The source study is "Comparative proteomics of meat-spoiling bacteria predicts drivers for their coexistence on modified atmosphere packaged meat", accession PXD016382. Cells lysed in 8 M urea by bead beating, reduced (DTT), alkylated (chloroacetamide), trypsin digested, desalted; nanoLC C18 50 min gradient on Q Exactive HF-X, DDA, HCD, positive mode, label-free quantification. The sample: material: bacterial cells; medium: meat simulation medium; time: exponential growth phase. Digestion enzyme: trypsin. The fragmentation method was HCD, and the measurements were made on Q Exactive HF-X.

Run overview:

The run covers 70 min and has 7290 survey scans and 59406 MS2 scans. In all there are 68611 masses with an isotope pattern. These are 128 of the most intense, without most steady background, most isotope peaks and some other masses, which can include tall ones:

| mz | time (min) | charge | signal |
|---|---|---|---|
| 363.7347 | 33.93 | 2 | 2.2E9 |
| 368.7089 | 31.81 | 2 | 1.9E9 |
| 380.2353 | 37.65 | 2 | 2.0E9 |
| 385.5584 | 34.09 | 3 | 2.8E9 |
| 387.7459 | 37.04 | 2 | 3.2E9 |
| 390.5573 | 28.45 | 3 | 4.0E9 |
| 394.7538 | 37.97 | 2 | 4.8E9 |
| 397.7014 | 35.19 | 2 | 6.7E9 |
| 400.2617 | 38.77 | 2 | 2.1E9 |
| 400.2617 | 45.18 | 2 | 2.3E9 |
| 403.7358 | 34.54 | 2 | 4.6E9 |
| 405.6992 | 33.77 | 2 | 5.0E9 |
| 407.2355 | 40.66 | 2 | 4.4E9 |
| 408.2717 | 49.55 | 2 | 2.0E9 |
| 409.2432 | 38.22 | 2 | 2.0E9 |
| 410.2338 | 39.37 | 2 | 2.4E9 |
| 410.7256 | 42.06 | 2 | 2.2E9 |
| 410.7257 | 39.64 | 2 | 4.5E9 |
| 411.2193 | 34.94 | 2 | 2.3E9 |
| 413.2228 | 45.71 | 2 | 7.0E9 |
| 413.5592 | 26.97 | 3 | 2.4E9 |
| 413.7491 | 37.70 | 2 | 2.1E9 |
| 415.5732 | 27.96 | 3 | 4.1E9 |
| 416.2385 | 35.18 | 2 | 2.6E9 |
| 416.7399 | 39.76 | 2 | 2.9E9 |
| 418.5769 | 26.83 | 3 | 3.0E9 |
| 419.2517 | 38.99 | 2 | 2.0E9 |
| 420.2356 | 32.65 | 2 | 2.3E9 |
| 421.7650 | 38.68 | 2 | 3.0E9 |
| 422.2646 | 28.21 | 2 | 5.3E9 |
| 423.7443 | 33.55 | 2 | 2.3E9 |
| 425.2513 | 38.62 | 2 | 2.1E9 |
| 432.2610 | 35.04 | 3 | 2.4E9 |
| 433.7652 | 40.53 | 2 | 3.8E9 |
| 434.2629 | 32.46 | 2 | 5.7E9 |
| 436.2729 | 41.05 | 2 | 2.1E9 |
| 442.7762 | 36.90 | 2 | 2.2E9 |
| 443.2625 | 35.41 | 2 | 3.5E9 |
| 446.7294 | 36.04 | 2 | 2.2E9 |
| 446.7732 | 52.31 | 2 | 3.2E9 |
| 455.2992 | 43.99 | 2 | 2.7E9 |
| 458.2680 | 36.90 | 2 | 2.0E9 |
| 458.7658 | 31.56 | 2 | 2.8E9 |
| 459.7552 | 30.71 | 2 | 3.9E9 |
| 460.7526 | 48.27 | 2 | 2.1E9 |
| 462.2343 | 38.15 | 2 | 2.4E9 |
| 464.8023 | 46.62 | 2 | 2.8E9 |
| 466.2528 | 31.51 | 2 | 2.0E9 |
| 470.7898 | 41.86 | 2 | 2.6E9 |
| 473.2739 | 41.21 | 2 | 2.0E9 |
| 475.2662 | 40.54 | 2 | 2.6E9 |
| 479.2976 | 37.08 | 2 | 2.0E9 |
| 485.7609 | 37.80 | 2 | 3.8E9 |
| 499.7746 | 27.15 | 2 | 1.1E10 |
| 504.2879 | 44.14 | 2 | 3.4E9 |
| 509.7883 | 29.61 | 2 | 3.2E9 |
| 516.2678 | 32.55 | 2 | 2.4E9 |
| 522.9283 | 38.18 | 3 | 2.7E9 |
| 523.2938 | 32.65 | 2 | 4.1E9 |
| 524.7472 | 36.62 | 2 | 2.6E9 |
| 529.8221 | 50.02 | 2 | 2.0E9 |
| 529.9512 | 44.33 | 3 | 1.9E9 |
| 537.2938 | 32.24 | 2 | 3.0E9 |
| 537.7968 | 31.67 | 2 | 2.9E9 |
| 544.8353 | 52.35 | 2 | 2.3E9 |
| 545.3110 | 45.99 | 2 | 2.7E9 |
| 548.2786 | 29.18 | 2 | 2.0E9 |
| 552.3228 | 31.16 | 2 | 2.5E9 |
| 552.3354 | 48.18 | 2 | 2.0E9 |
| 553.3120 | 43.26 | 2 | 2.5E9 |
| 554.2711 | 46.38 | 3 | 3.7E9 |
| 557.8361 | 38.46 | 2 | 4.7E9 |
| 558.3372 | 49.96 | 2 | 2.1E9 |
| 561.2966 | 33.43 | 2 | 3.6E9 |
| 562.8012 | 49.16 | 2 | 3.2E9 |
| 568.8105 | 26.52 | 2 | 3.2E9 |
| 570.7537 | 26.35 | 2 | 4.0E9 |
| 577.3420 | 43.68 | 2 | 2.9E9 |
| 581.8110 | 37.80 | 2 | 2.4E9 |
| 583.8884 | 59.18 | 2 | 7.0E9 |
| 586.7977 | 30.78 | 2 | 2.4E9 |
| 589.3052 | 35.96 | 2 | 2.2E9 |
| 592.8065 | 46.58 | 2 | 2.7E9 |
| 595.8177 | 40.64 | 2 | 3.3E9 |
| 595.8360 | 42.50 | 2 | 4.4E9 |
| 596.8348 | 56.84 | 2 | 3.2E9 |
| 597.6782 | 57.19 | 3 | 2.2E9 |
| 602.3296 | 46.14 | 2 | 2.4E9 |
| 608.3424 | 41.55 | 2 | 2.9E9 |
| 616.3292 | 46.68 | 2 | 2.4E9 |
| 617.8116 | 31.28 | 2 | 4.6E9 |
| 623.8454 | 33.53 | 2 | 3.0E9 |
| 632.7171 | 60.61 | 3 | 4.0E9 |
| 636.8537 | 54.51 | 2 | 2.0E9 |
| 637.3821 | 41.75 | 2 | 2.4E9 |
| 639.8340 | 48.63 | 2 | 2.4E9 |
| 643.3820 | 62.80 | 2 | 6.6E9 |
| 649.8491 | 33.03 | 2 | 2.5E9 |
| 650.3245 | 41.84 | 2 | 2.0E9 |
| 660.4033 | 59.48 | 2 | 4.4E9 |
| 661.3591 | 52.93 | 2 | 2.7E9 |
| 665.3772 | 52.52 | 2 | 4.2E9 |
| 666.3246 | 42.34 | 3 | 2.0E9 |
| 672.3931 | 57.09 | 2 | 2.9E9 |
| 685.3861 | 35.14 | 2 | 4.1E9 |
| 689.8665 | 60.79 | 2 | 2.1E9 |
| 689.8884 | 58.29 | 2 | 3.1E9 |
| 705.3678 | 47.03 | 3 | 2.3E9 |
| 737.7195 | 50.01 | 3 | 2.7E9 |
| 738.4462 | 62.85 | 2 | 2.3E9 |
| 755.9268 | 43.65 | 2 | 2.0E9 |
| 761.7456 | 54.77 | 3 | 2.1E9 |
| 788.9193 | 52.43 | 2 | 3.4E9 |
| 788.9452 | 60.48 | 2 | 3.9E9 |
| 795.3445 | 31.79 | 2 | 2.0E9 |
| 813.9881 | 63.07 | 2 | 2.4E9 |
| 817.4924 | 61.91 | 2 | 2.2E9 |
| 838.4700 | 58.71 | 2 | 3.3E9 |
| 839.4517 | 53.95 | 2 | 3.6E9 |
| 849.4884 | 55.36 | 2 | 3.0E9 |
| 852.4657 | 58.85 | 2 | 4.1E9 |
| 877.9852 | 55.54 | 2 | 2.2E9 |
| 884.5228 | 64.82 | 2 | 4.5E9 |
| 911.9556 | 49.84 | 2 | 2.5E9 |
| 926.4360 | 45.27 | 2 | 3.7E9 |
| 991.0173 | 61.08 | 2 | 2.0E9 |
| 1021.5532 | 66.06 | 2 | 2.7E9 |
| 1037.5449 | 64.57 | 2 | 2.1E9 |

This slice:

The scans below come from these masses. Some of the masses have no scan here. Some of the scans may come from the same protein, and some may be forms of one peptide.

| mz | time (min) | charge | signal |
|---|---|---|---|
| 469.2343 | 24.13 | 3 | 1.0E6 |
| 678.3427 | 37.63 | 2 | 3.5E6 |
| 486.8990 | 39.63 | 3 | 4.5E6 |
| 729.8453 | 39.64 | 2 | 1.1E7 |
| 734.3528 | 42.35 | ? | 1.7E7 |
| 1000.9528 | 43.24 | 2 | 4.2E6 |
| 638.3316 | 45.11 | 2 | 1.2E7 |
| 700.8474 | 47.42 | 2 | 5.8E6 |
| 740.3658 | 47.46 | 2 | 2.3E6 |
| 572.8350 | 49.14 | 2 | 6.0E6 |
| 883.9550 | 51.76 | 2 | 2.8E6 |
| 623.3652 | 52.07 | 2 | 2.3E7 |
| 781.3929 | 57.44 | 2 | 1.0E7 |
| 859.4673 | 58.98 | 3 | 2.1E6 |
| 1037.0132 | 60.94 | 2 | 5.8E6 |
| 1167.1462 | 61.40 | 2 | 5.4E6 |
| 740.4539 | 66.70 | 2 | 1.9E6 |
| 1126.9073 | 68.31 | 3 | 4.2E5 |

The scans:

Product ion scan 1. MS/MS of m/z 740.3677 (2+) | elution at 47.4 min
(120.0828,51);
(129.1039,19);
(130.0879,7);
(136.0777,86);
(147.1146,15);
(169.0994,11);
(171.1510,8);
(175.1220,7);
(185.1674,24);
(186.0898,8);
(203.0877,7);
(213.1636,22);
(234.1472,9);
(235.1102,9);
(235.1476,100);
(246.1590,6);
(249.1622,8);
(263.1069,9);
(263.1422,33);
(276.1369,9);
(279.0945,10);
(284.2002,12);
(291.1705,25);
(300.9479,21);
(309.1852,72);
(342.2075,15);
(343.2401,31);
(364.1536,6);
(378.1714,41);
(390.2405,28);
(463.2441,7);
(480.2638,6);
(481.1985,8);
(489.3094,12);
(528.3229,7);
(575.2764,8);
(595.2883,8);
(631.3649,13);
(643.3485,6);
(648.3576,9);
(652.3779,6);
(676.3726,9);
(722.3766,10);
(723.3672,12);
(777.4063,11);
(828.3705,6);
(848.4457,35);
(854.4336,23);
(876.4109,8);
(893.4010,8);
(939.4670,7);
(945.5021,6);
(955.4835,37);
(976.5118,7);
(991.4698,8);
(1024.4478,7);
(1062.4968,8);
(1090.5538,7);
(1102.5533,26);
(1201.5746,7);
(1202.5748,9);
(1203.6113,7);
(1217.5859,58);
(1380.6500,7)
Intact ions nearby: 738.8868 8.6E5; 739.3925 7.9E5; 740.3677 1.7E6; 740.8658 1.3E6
ID: VYDFTDSYVVGSK, 0.99
Fragment assignments:
235.1476,a2+
136.0777,imm. Y
1217.5859,y11+
120.0828,imm. F
378.1714,b3+
955.4835,y9+
263.1422,b2+
390.2405,y4+
1102.5533,y10+
291.1705,y3+
854.4336,y8+
129.1039,y1-H2O+
147.1146,y1+
489.3094,y5+
722.3766,y7-NH3+
234.1472,y2+
235.1102,int. DF-CO
263.1069,int. DF
1380.6500,y12+
130.0879,y1-NH3+
364.1536,int. DFT
652.3779,y6+

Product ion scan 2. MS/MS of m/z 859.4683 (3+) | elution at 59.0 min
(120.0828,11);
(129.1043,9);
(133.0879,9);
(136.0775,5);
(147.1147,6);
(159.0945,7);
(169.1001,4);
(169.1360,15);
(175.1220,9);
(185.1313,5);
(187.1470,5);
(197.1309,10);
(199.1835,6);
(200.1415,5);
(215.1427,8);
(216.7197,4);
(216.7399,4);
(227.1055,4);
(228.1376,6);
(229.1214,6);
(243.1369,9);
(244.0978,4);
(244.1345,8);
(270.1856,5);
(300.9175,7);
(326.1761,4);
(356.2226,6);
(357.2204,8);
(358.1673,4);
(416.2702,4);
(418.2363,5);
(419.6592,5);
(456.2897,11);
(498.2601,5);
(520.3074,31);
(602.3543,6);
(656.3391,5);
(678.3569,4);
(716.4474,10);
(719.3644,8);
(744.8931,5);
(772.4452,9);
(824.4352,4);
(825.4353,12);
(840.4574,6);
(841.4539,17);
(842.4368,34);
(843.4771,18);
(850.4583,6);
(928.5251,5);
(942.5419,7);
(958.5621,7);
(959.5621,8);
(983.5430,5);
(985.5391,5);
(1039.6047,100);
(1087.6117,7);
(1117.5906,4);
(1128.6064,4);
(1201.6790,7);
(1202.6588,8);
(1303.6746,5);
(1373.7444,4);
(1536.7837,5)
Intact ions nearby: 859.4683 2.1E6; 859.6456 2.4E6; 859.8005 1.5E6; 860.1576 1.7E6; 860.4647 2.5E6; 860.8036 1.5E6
ID: DKIVFLSSFGDNNVPVANELIQR as its M+1 isotope, 0.90
Fragment assignments:
1039.6047,y9+
520.3074,y9++
843.4771,y7+
169.1360,int. VP-CO
456.2897,b4+
120.0828,imm. F
716.4474,b6+
197.1309,int. VP
772.4452,y6+
175.1220,y1+
243.1369,int. EL
357.2204,b3+
244.1345,b2+
719.3644,b13++
215.1427,int. EL-CO
942.5419,y8+
356.2226,int. ELI
1536.7837,b14+
1128.6064,b21-NH3++
416.2702,y3+
244.0978,int. NE
227.1055,b2-NH3+

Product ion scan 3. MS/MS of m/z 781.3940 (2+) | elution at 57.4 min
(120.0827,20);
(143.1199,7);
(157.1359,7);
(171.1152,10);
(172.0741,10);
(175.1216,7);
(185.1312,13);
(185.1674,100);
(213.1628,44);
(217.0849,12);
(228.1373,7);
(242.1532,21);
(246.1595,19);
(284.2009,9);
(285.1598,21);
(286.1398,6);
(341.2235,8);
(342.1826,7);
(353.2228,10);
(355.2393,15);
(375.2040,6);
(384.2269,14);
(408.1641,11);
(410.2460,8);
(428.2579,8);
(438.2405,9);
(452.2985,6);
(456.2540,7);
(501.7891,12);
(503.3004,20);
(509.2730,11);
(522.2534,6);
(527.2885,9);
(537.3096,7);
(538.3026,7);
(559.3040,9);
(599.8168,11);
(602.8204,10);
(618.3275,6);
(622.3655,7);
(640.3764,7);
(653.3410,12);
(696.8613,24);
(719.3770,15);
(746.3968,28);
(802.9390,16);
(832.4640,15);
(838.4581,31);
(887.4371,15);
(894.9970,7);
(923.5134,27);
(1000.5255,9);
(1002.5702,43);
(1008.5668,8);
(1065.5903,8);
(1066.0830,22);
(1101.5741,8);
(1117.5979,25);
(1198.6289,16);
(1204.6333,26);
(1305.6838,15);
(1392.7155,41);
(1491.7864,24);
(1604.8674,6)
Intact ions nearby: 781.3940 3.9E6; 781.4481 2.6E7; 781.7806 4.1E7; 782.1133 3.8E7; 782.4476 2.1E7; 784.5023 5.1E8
ID: TDFPTLSFDTVYR, 0.90
Fragment assignments:
120.0827,imm. F
1198.6289,y10+
887.4371,y7+
217.0849,b2+
653.3410,y5+
599.8168,y10++
1000.5255,y8+
1101.5741,y9+
175.1216,y1+
538.3026,y4+
Another precursor seems to contribute: VLNGLGIAIVSTSEGVITDKEAR (3+), giving b2+ 213.1628, y2+ 246.1595, y3+ 375.2040, b4+ 384.2269, y4+ 503.3004, y5+ 618.3275, y6+ 719.3770, y7+ 832.4640, y10+ 1117.5979, y11+ 1204.6333, y12+ 1305.6838, y13+ 1392.7155, y14+ 1491.7864, y15+ 1604.8674

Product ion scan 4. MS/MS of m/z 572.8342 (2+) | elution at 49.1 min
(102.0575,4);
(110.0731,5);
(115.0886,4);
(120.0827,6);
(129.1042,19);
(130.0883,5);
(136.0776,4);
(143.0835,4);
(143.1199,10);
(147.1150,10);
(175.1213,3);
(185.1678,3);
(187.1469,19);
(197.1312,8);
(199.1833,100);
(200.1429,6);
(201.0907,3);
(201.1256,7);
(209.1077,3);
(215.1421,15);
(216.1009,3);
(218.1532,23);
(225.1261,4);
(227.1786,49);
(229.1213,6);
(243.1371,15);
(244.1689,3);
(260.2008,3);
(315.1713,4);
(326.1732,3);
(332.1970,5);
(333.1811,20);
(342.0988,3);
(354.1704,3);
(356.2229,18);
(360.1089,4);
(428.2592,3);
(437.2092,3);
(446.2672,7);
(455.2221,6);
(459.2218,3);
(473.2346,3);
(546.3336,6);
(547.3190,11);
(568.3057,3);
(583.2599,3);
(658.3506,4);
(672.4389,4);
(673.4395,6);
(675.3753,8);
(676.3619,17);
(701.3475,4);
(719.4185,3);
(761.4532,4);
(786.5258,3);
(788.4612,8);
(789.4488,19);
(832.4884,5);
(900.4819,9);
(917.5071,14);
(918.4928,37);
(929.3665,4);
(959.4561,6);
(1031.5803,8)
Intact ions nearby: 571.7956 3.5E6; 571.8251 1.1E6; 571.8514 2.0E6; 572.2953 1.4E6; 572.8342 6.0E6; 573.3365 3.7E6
ID: LLERMGANIK, 0.45
Fragment assignments:
199.1833,a2+
227.1786,b2+
918.4928,y8+
789.4488,y7+
129.1042,y1-H2O+
356.2229,b3+
243.1371,int. LE
215.1421,int. LE-CO
147.1150,y1+
900.4819,y8-H2O+
1031.5803,y9+
130.0883,y1-NH3+
225.1261,int. LE-H2O
102.0575,imm. E
428.2592,y4-NH3+
260.2008,y2+
Another precursor seems to contribute: LLEIETLNAK (2+), giving y2+ 218.1532, y3+ 332.1970, y5+ 546.3336, y6+ 675.3753, y7+ 788.4612, y8+ 917.5071

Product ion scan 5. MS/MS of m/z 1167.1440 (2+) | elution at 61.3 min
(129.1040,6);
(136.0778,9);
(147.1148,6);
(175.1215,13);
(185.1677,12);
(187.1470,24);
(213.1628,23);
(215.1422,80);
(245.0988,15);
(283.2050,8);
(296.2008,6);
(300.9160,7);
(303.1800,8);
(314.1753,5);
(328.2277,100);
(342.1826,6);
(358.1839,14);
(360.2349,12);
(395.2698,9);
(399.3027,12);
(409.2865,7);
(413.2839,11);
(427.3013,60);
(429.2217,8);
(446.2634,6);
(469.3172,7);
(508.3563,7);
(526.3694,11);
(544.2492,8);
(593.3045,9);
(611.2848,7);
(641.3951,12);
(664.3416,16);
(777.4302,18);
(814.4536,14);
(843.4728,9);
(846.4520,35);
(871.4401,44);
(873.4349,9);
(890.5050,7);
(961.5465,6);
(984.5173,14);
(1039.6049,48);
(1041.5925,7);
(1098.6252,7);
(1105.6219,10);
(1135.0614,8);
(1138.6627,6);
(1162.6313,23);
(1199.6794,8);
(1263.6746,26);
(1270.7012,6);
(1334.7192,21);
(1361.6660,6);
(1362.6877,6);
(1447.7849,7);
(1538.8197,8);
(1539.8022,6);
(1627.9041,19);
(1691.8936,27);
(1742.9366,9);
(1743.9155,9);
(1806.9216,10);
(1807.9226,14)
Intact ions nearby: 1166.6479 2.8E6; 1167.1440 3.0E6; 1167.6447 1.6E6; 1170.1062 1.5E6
ID: IVFLSSFGDNNVPVANELIQR as its M+1 isotope, 0.85
Fragment assignments:
1039.6049,y9+
213.1628,b2+
175.1215,y1+
185.1677,a2+
360.2349,b3+
843.4728,y7+
1538.8197,y14+
303.1800,y2+
1138.6627,y10+

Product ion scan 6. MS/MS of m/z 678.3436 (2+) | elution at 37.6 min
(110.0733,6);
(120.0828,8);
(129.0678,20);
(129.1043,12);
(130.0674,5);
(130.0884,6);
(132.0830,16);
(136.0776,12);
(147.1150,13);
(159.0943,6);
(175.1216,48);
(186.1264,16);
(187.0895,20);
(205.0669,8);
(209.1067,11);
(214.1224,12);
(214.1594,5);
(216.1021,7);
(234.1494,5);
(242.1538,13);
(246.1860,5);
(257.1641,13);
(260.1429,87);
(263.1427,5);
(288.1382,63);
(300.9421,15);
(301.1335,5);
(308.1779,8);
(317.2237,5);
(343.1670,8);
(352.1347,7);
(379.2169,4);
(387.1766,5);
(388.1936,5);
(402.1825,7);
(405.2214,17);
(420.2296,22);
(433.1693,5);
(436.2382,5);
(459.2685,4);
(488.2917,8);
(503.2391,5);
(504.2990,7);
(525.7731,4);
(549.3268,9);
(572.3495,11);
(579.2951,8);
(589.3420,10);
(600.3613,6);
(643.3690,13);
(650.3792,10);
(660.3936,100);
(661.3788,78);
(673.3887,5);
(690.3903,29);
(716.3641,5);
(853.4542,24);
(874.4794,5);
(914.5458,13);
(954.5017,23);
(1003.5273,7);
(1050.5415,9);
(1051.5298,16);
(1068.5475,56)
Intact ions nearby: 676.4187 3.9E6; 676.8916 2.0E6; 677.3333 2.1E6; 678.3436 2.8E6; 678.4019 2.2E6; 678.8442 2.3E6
ID: TWNTYTTGNAVK, 0.99
Fragment assignments:
260.1429,a2+
288.1382,b2+
1068.5475,y10+
690.3903,y7+
853.4542,y8+
954.5017,y9+
1051.5298,y10-NH3+
147.1150,y1+
136.0776,imm. Y
129.1043,y1-H2O+
589.3420,y6+
1050.5415,y10-H2O+
488.2917,y5+
402.1825,b3+
159.0943,imm. W
130.0884,y1-NH3+
317.2237,y3+
246.1860,y2+
525.7731,y10-H2O++

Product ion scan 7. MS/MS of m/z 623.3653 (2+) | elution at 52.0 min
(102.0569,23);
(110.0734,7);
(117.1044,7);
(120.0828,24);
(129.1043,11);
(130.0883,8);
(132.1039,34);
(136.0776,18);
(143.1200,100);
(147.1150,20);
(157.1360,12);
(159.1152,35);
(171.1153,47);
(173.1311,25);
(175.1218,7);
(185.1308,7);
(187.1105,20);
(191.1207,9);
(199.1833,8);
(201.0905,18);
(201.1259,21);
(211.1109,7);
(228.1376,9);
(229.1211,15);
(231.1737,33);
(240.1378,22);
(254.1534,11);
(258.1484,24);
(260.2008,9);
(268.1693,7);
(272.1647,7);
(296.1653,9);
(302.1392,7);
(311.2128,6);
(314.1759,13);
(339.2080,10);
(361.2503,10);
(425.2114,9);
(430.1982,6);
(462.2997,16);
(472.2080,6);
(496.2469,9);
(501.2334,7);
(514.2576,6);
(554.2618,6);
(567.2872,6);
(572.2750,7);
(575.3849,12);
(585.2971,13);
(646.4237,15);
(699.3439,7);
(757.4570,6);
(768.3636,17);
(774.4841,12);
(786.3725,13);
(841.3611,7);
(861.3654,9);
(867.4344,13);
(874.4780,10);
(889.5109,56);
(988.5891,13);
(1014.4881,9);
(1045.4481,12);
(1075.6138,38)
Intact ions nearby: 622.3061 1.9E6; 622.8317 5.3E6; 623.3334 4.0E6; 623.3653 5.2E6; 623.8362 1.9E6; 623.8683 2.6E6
ID: GISVDQALTTLK, 0.99
Fragment assignments:
143.1200,a2+
889.5109,y8+
171.1153,b2+
1075.6138,y10+
159.1152,int. SV-CO
173.1311,int. IS-CO
258.1484,b3+
240.1378,b3-H2O+
201.1259,int. IS
147.1150,y1+
187.1105,int. SV
462.2997,y4+
646.4237,y6+
988.5891,y9+
774.4841,y7+
157.1360,int. AL-CO
575.3849,y5+
129.1043,y1-H2O+
361.2503,y3+
339.2080,b4-H2O+
260.2008,y2+
130.0883,y1-NH3+
185.1308,int. AL
302.1392,int. SVD
430.1982,int. SVDQ
757.4570,y7-NH3+

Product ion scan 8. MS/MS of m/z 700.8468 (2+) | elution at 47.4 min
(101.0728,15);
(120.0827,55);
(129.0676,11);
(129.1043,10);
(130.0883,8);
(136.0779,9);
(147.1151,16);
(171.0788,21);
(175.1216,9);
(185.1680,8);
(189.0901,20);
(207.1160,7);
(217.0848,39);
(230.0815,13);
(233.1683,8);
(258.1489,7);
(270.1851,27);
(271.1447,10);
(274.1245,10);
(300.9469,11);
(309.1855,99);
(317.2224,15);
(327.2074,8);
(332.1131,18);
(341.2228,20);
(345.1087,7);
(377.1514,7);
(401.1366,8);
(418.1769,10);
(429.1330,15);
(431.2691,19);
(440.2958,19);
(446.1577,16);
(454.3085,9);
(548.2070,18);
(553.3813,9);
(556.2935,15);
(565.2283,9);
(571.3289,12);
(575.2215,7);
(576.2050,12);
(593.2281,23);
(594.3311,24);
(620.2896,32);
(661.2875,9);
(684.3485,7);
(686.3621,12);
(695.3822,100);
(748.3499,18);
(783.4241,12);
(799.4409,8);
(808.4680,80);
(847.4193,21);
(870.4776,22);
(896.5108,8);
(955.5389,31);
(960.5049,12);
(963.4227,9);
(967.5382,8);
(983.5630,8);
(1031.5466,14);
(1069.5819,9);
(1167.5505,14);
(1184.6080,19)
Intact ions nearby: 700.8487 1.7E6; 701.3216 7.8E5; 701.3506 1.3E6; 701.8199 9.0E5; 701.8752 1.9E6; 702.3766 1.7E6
ID: TDDNFITYNGLK, 0.99
Fragment assignments:
695.3822,y6+
808.4680,y7+
120.0827,imm. F
217.0848,b2+
955.5389,y8+
594.3311,y5+
593.2281,b5+
189.0901,a2+
431.2691,y4+
1184.6080,y10+
332.1131,b3+
147.1151,y1+
446.1577,b4+
317.2224,y3+
429.1330,b4-NH3+
230.0815,int. DN
576.2050,b5-NH3+
129.1043,y1-H2O+
1069.5819,y9+
136.0779,imm. Y
130.0883,y1-NH3+
377.1514,int. DNF
345.1087,int. DDN
575.2215,b5-H2O+
Another precursor seems to contribute: SGIC(cam)IAIDGPAAAGK (2+), giving b3+ 258.1489, y7+ 571.3289, y9+ 799.4409, y10+ 870.4776, y11+ 983.5630

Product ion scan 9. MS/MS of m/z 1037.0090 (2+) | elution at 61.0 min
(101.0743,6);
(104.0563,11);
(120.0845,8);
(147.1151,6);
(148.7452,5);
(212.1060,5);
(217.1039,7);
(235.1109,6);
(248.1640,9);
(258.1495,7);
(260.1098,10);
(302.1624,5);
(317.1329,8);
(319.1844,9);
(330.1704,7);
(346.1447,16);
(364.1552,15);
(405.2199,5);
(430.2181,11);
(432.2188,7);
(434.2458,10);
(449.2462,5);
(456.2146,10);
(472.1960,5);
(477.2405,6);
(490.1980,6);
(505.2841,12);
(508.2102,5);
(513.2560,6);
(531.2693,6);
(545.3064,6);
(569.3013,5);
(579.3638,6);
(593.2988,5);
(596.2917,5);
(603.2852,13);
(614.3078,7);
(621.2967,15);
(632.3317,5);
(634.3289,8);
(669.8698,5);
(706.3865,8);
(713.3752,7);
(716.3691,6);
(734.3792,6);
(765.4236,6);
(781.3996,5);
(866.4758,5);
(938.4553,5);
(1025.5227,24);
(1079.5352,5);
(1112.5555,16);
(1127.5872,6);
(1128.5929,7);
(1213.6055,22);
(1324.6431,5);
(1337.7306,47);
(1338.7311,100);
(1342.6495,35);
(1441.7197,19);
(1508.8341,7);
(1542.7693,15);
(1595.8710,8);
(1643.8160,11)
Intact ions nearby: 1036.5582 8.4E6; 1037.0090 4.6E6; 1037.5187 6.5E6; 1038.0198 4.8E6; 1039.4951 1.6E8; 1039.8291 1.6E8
ID: LGMQTTVETSPFFEAWTK, 0.90
Fragment assignments:
1342.6495,y11+
1025.5227,y8+
1213.6055,y10+
1441.7197,y12+
1112.5555,y9+
1542.7693,y13+
505.2841,y4+
104.0563,imm. M
1643.8160,y14+
430.2181,b4+
434.2458,y3+
248.1640,y2+
120.0845,imm. F
634.3289,y5+
317.1329,int. GMQ
330.1704,int. TVE
614.3078,b6-H2O+
713.3752,b7-H2O+
147.1151,y1+
531.2693,b5+
513.2560,b5-H2O+
781.3996,y6+
1324.6431,y11-H2O+
Another precursor seems to contribute: FSEISGIPINFTGEGYVLK (2+), giving b2+ 235.1109, b3+ 364.1552, b4+ 477.2405, b6+ 621.2967, b7+ 734.3792, y7+ 765.4236, y8+ 866.4758, y10+ 1127.5872, y12+ 1337.7306

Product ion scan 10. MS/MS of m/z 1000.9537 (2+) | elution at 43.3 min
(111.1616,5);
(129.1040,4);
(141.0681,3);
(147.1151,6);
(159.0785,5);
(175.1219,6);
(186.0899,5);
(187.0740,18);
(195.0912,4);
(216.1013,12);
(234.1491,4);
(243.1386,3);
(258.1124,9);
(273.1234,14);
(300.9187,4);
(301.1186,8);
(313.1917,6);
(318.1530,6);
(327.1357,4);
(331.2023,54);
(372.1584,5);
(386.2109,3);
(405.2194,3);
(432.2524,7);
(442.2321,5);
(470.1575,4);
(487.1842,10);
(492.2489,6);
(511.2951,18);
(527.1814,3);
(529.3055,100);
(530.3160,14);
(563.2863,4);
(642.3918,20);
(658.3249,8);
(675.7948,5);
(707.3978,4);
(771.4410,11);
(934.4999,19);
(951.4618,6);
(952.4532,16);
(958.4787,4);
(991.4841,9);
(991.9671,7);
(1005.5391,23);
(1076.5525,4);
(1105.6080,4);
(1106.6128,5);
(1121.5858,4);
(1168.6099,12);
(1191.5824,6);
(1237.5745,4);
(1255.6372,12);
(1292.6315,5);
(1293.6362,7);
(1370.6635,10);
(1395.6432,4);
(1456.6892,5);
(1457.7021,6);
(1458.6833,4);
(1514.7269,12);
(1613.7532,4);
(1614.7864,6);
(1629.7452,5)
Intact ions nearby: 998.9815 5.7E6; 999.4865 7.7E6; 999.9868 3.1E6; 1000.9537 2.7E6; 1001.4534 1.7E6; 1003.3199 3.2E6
ID: GEANDGSDSYAYEIPTPSK, 0.99
Fragment assignments:
529.3055,y5+
331.2023,y3+
1005.5391,y9+
642.3918,y6+
934.4999,y8+
511.2951,y5-H2O+
187.0740,b2+
1514.7269,y14+
1168.6099,y10+
1255.6372,y11+
771.4410,y7+
1370.6635,y12+
487.1842,b5+
258.1124,b3+
301.1186,int. AND
432.2524,y4+
1457.7021,y13+
147.1151,y1+
313.1917,y3-H2O+
1629.7452,y15+
159.0785,a2+
186.0899,int. AN
372.1584,b4+
129.1040,y1-H2O+
234.1491,y2+
470.1575,b5-NH3+
243.1386,int. EI
527.1814,b6-NH3+

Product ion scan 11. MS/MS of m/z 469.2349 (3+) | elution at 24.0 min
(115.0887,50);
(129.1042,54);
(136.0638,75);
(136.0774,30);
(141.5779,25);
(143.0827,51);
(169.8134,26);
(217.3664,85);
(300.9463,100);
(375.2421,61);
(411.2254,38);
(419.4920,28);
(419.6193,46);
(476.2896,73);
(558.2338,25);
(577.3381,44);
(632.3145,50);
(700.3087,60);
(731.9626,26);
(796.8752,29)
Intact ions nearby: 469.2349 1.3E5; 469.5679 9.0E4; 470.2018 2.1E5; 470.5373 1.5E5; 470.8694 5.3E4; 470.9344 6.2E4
ID: AAGRNDDETTLSR, 0.90
Fragment assignments:
476.2896,y4+
375.2421,y3+
700.3087,b7+
143.0827,b2+
632.3145,y11++
115.0887,a2+
577.3381,y5+

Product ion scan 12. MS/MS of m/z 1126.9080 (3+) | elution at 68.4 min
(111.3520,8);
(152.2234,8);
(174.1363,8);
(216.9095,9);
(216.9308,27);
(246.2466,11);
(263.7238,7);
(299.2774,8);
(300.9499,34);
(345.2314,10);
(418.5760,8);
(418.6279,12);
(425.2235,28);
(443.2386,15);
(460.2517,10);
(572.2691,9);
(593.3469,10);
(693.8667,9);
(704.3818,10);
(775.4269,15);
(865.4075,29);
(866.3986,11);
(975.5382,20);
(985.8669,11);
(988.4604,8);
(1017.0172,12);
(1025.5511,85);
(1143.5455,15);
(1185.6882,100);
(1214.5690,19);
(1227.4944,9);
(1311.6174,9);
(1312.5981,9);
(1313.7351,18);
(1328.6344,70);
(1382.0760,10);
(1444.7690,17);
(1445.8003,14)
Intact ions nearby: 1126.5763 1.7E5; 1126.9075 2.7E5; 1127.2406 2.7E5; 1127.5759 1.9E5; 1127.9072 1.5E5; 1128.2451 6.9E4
ID: NALTMHATTMAANPPFTYMQPLSLALMDAVR as its M+1 isotope, 0.90
Fragment assignments:
1185.6882,y11+
1025.5511,y18++
1328.6344,b13+
975.5382,y9+
1214.5690,b12+
1313.7351,y12+
1444.7690,y13+
1143.5455,b11+
775.4269,y7+
1017.0172,y18-NH3++
704.3818,y6+
345.2314,y3+
460.2517,y4+
593.3469,y11++
1311.6174,y24-NH3++
572.2691,b11++

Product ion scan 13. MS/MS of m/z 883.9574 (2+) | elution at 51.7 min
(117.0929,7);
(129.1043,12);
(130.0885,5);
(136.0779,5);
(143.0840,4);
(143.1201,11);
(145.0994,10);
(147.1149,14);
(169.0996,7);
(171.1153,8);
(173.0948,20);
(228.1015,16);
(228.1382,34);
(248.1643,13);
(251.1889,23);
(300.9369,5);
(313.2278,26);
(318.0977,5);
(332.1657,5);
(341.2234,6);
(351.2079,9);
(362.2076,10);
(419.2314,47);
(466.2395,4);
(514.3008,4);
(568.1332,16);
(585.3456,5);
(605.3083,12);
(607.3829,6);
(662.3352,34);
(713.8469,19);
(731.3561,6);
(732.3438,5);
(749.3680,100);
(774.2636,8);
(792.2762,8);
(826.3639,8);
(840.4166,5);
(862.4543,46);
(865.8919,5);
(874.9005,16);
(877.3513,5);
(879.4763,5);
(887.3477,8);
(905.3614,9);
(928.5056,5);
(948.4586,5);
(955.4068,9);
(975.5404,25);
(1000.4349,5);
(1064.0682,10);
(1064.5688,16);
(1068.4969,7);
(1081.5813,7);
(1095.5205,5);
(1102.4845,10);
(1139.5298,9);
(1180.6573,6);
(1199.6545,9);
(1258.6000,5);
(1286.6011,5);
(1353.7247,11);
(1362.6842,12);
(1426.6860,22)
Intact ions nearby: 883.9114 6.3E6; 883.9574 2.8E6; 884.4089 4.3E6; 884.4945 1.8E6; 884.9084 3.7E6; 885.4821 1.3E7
ID: VAGIPAYFTM(ox)DAGPNVK, 0.99
Fragment assignments:
228.1382,b3+
313.2278,a4+
1426.6860,y13+
713.8469,y13++
147.1149,y1+
1362.6842,y13-CH4SO+
129.1043,y1-H2O+
143.1201,a2+
171.1153,b2+
341.2234,b4+
136.0779,imm. Y
130.0885,y1-NH3+
1095.5205,y10+
585.3456,y6+
1258.6000,y11+
948.4586,y9+
514.3008,y5+

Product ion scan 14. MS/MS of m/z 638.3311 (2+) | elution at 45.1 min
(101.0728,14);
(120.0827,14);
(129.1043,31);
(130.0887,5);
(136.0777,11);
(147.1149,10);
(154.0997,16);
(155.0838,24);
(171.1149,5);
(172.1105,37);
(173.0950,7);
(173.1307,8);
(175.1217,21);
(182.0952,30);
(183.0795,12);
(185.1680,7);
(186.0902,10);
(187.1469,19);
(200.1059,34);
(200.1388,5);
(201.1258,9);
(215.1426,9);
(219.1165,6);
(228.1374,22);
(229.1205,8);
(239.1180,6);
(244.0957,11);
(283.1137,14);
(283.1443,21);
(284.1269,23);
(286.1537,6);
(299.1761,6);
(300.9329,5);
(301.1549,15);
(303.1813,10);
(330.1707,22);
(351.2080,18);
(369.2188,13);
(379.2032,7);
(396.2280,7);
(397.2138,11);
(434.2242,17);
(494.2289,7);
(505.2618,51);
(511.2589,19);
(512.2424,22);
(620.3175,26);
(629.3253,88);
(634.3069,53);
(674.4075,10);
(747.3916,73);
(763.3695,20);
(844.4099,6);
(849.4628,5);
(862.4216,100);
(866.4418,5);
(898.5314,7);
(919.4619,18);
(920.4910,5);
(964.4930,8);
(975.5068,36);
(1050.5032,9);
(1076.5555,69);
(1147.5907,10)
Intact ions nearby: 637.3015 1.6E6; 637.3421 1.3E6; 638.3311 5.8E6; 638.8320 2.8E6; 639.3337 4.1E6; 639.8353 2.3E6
ID: QATLDLEAMQR, 0.99
Fragment assignments:
862.4216,y7+
629.3253,p-H2O++
747.3916,y6+
1076.5555,y9+
634.3069,y5+
505.2618,y4+
172.1105,a2+
975.5068,y8+
200.1059,b2+
182.0952,b2-H2O+
155.0838,int. AT-H2O
284.1269,b3-NH3+
330.1707,int. TLD
512.2424,b5-NH3+
175.1217,y1+
283.1443,b3-H2O+
511.2589,b5-H2O+
187.1469,int. TL-CO
434.2242,y3+
301.1549,b3+
101.0728,a1+
183.0795,b2-NH3+
397.2138,b4-NH3+
1147.5907,y10+
303.1813,y2+
201.1258,int. LD-CO
215.1426,int. TL
229.1205,int. LD
396.2280,b4-H2O+
173.0950,int. AT
286.1537,y2-NH3+
844.4099,y7-H2O+

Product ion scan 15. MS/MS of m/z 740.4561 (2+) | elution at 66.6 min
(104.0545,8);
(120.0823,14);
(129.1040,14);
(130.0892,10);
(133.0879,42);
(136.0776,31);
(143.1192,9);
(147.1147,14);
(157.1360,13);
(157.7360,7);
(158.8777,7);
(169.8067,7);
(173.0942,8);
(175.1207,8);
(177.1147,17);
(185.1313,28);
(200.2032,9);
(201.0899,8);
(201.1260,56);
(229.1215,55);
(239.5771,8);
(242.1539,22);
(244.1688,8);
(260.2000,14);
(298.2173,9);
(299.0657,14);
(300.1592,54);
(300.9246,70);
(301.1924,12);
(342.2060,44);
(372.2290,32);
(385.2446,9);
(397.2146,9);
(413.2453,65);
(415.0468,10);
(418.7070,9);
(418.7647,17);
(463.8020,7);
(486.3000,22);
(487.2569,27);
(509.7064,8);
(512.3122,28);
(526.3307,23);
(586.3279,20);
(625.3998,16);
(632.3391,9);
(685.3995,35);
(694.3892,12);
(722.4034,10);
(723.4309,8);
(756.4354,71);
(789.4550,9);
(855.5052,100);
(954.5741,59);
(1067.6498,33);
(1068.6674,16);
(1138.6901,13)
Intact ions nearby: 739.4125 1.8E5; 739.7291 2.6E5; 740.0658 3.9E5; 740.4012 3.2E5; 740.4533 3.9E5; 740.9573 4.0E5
ID: LDLALVVAVVDAGPK, 0.99
Fragment assignments:
855.5052,y9+
756.4354,y8+
413.2453,b4+
954.5741,y10+
201.1260,a2+
229.1215,b2+
300.1592,int. DLA
342.2060,b3+
685.3995,y7+
372.2290,y4+
185.1313,int. LA
487.2569,y5+
526.3307,b5+
586.3279,y6+
625.3998,b6+
147.1147,y1+
129.1040,y1-H2O+
157.1360,int. LA-CO
1138.6901,y12+
301.1924,y3+
130.0892,y1-NH3+
298.2173,int. LAL
244.1688,y2+

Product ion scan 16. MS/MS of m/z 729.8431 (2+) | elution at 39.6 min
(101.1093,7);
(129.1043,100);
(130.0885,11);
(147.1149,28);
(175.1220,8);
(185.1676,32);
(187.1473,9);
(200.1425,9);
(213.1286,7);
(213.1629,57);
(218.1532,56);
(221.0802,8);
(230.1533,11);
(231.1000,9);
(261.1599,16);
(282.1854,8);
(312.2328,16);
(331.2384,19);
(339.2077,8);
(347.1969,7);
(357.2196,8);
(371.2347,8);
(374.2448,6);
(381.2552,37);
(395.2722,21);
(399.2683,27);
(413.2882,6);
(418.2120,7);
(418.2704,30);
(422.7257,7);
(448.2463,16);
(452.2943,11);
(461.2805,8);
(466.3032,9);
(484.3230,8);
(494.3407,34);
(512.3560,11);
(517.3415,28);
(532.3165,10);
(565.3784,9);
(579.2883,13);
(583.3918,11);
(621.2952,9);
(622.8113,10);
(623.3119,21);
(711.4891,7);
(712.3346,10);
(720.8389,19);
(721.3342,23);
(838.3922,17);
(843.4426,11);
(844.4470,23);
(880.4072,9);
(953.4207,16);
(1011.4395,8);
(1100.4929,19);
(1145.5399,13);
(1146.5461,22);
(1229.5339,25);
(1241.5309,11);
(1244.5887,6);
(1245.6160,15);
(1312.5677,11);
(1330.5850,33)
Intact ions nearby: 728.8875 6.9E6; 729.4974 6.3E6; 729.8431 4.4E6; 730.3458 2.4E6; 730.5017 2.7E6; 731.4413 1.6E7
ID: KTEFDC(cam)VMTEAK, 0.99
Fragment assignments:
129.1043,y1-H2O+
218.1532,y2+
1330.5850,y11+
147.1149,y1+
1229.5339,y10+
721.3342,p-NH3++
720.8389,p-H2O++
1100.4929,y9+
838.3922,y7+
953.4207,y8+
448.2463,y4+
579.2883,y5+
1241.5309,b10+
230.1533,b2+
130.0885,y1-NH3+
1312.5677,b11+
621.2952,b5+
200.1425,y2-H2O+
880.4072,b7+
1011.4395,b8+
101.1093,a1+
347.1969,y3+
213.1286,b2-NH3+

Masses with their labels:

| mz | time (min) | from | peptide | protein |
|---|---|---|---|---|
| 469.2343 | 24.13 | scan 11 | AAGRNDDETTLSR | mvd |
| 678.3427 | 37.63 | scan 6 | TWNTYTTGNAVK | CDP-glycerol--glycerophosphate glycerophosphotransferase (A0A1D2LZD3) |
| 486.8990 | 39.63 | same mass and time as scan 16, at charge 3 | KTEFDC(cam)VMTEAK | Carbonic anhydrase (A0A1D2KNE6) |
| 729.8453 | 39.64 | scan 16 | KTEFDC(cam)VMTEAK | Carbonic anhydrase (A0A1D2KNE6) |
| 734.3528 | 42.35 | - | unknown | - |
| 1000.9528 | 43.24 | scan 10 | GEANDGSDSYAYEIPTPSK | mvd |
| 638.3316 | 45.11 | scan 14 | QATLDLEAMQR | mvd |
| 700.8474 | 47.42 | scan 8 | TDDNFITYNGLK | Carbonic anhydrase (A0A1D2KNE6) |
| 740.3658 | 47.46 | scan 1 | VYDFTDSYVVGSK | CDP-glycerol--glycerophosphate glycerophosphotransferase (A0A1D2LZD3) |
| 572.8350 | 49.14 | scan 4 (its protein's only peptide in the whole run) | LLERMGANIK (only a guess) | aroA, if the peptide is right (rests on one peptide) |
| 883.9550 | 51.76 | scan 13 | VAGIPAYFTM(ox)DAGPNVK | mvd |
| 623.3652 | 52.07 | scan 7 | GISVDQALTTLK | zur |
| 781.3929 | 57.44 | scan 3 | TDFPTLSFDTVYR | zur |
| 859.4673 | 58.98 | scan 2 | DKIVFLSSFGDNNVPVANELIQR as its M+1 isotope | CDP-glycerol--glycerophosphate glycerophosphotransferase (A0A1D2LZD3) |
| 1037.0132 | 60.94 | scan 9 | LGMQTTVETSPFFEAWTK | mvd |
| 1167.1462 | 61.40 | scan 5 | IVFLSSFGDNNVPVANELIQR as its M+1 isotope | CDP-glycerol--glycerophosphate glycerophosphotransferase (A0A1D2LZD3) |
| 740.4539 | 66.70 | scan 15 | LDLALVVAVVDAGPK | mvd |
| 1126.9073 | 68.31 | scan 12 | NALTMHATTMAANPPFTYMQPLSLALMDAVR as its M+1 isotope | mvd |

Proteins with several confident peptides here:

- Scans 1, 2, 5 and 6: 4 peptides of CDP-glycerol--glycerophosphate glycerophosphotransferase (CNY62_01040, A0A1D2LZD3). These scans cover residues 24-46, 148-160 and 359-370 of its 377 residues.
- Scans 3 and 7: 2 peptides of Transcriptional regulator ZurR (zur, A0A1D2K7K0). These scans cover residues 2-13 and 48-60 of its 139 residues.
- Scans 8 and 16: 2 peptides of Carbonic anhydrase (BTBSAS_10144, A0A1D2KNE6). These scans cover residues 62-73 and 81-92 of its 236 residues.
- Scans 9, 10, 11, 12, 13, 14 and 15: 7 peptides of diphosphomevalonate decarboxylase (mvd, A0A2X0QLN4). These scans cover residues 116-128, 151-184, 190-218, 235-265 and 269-285 of its 322 residues.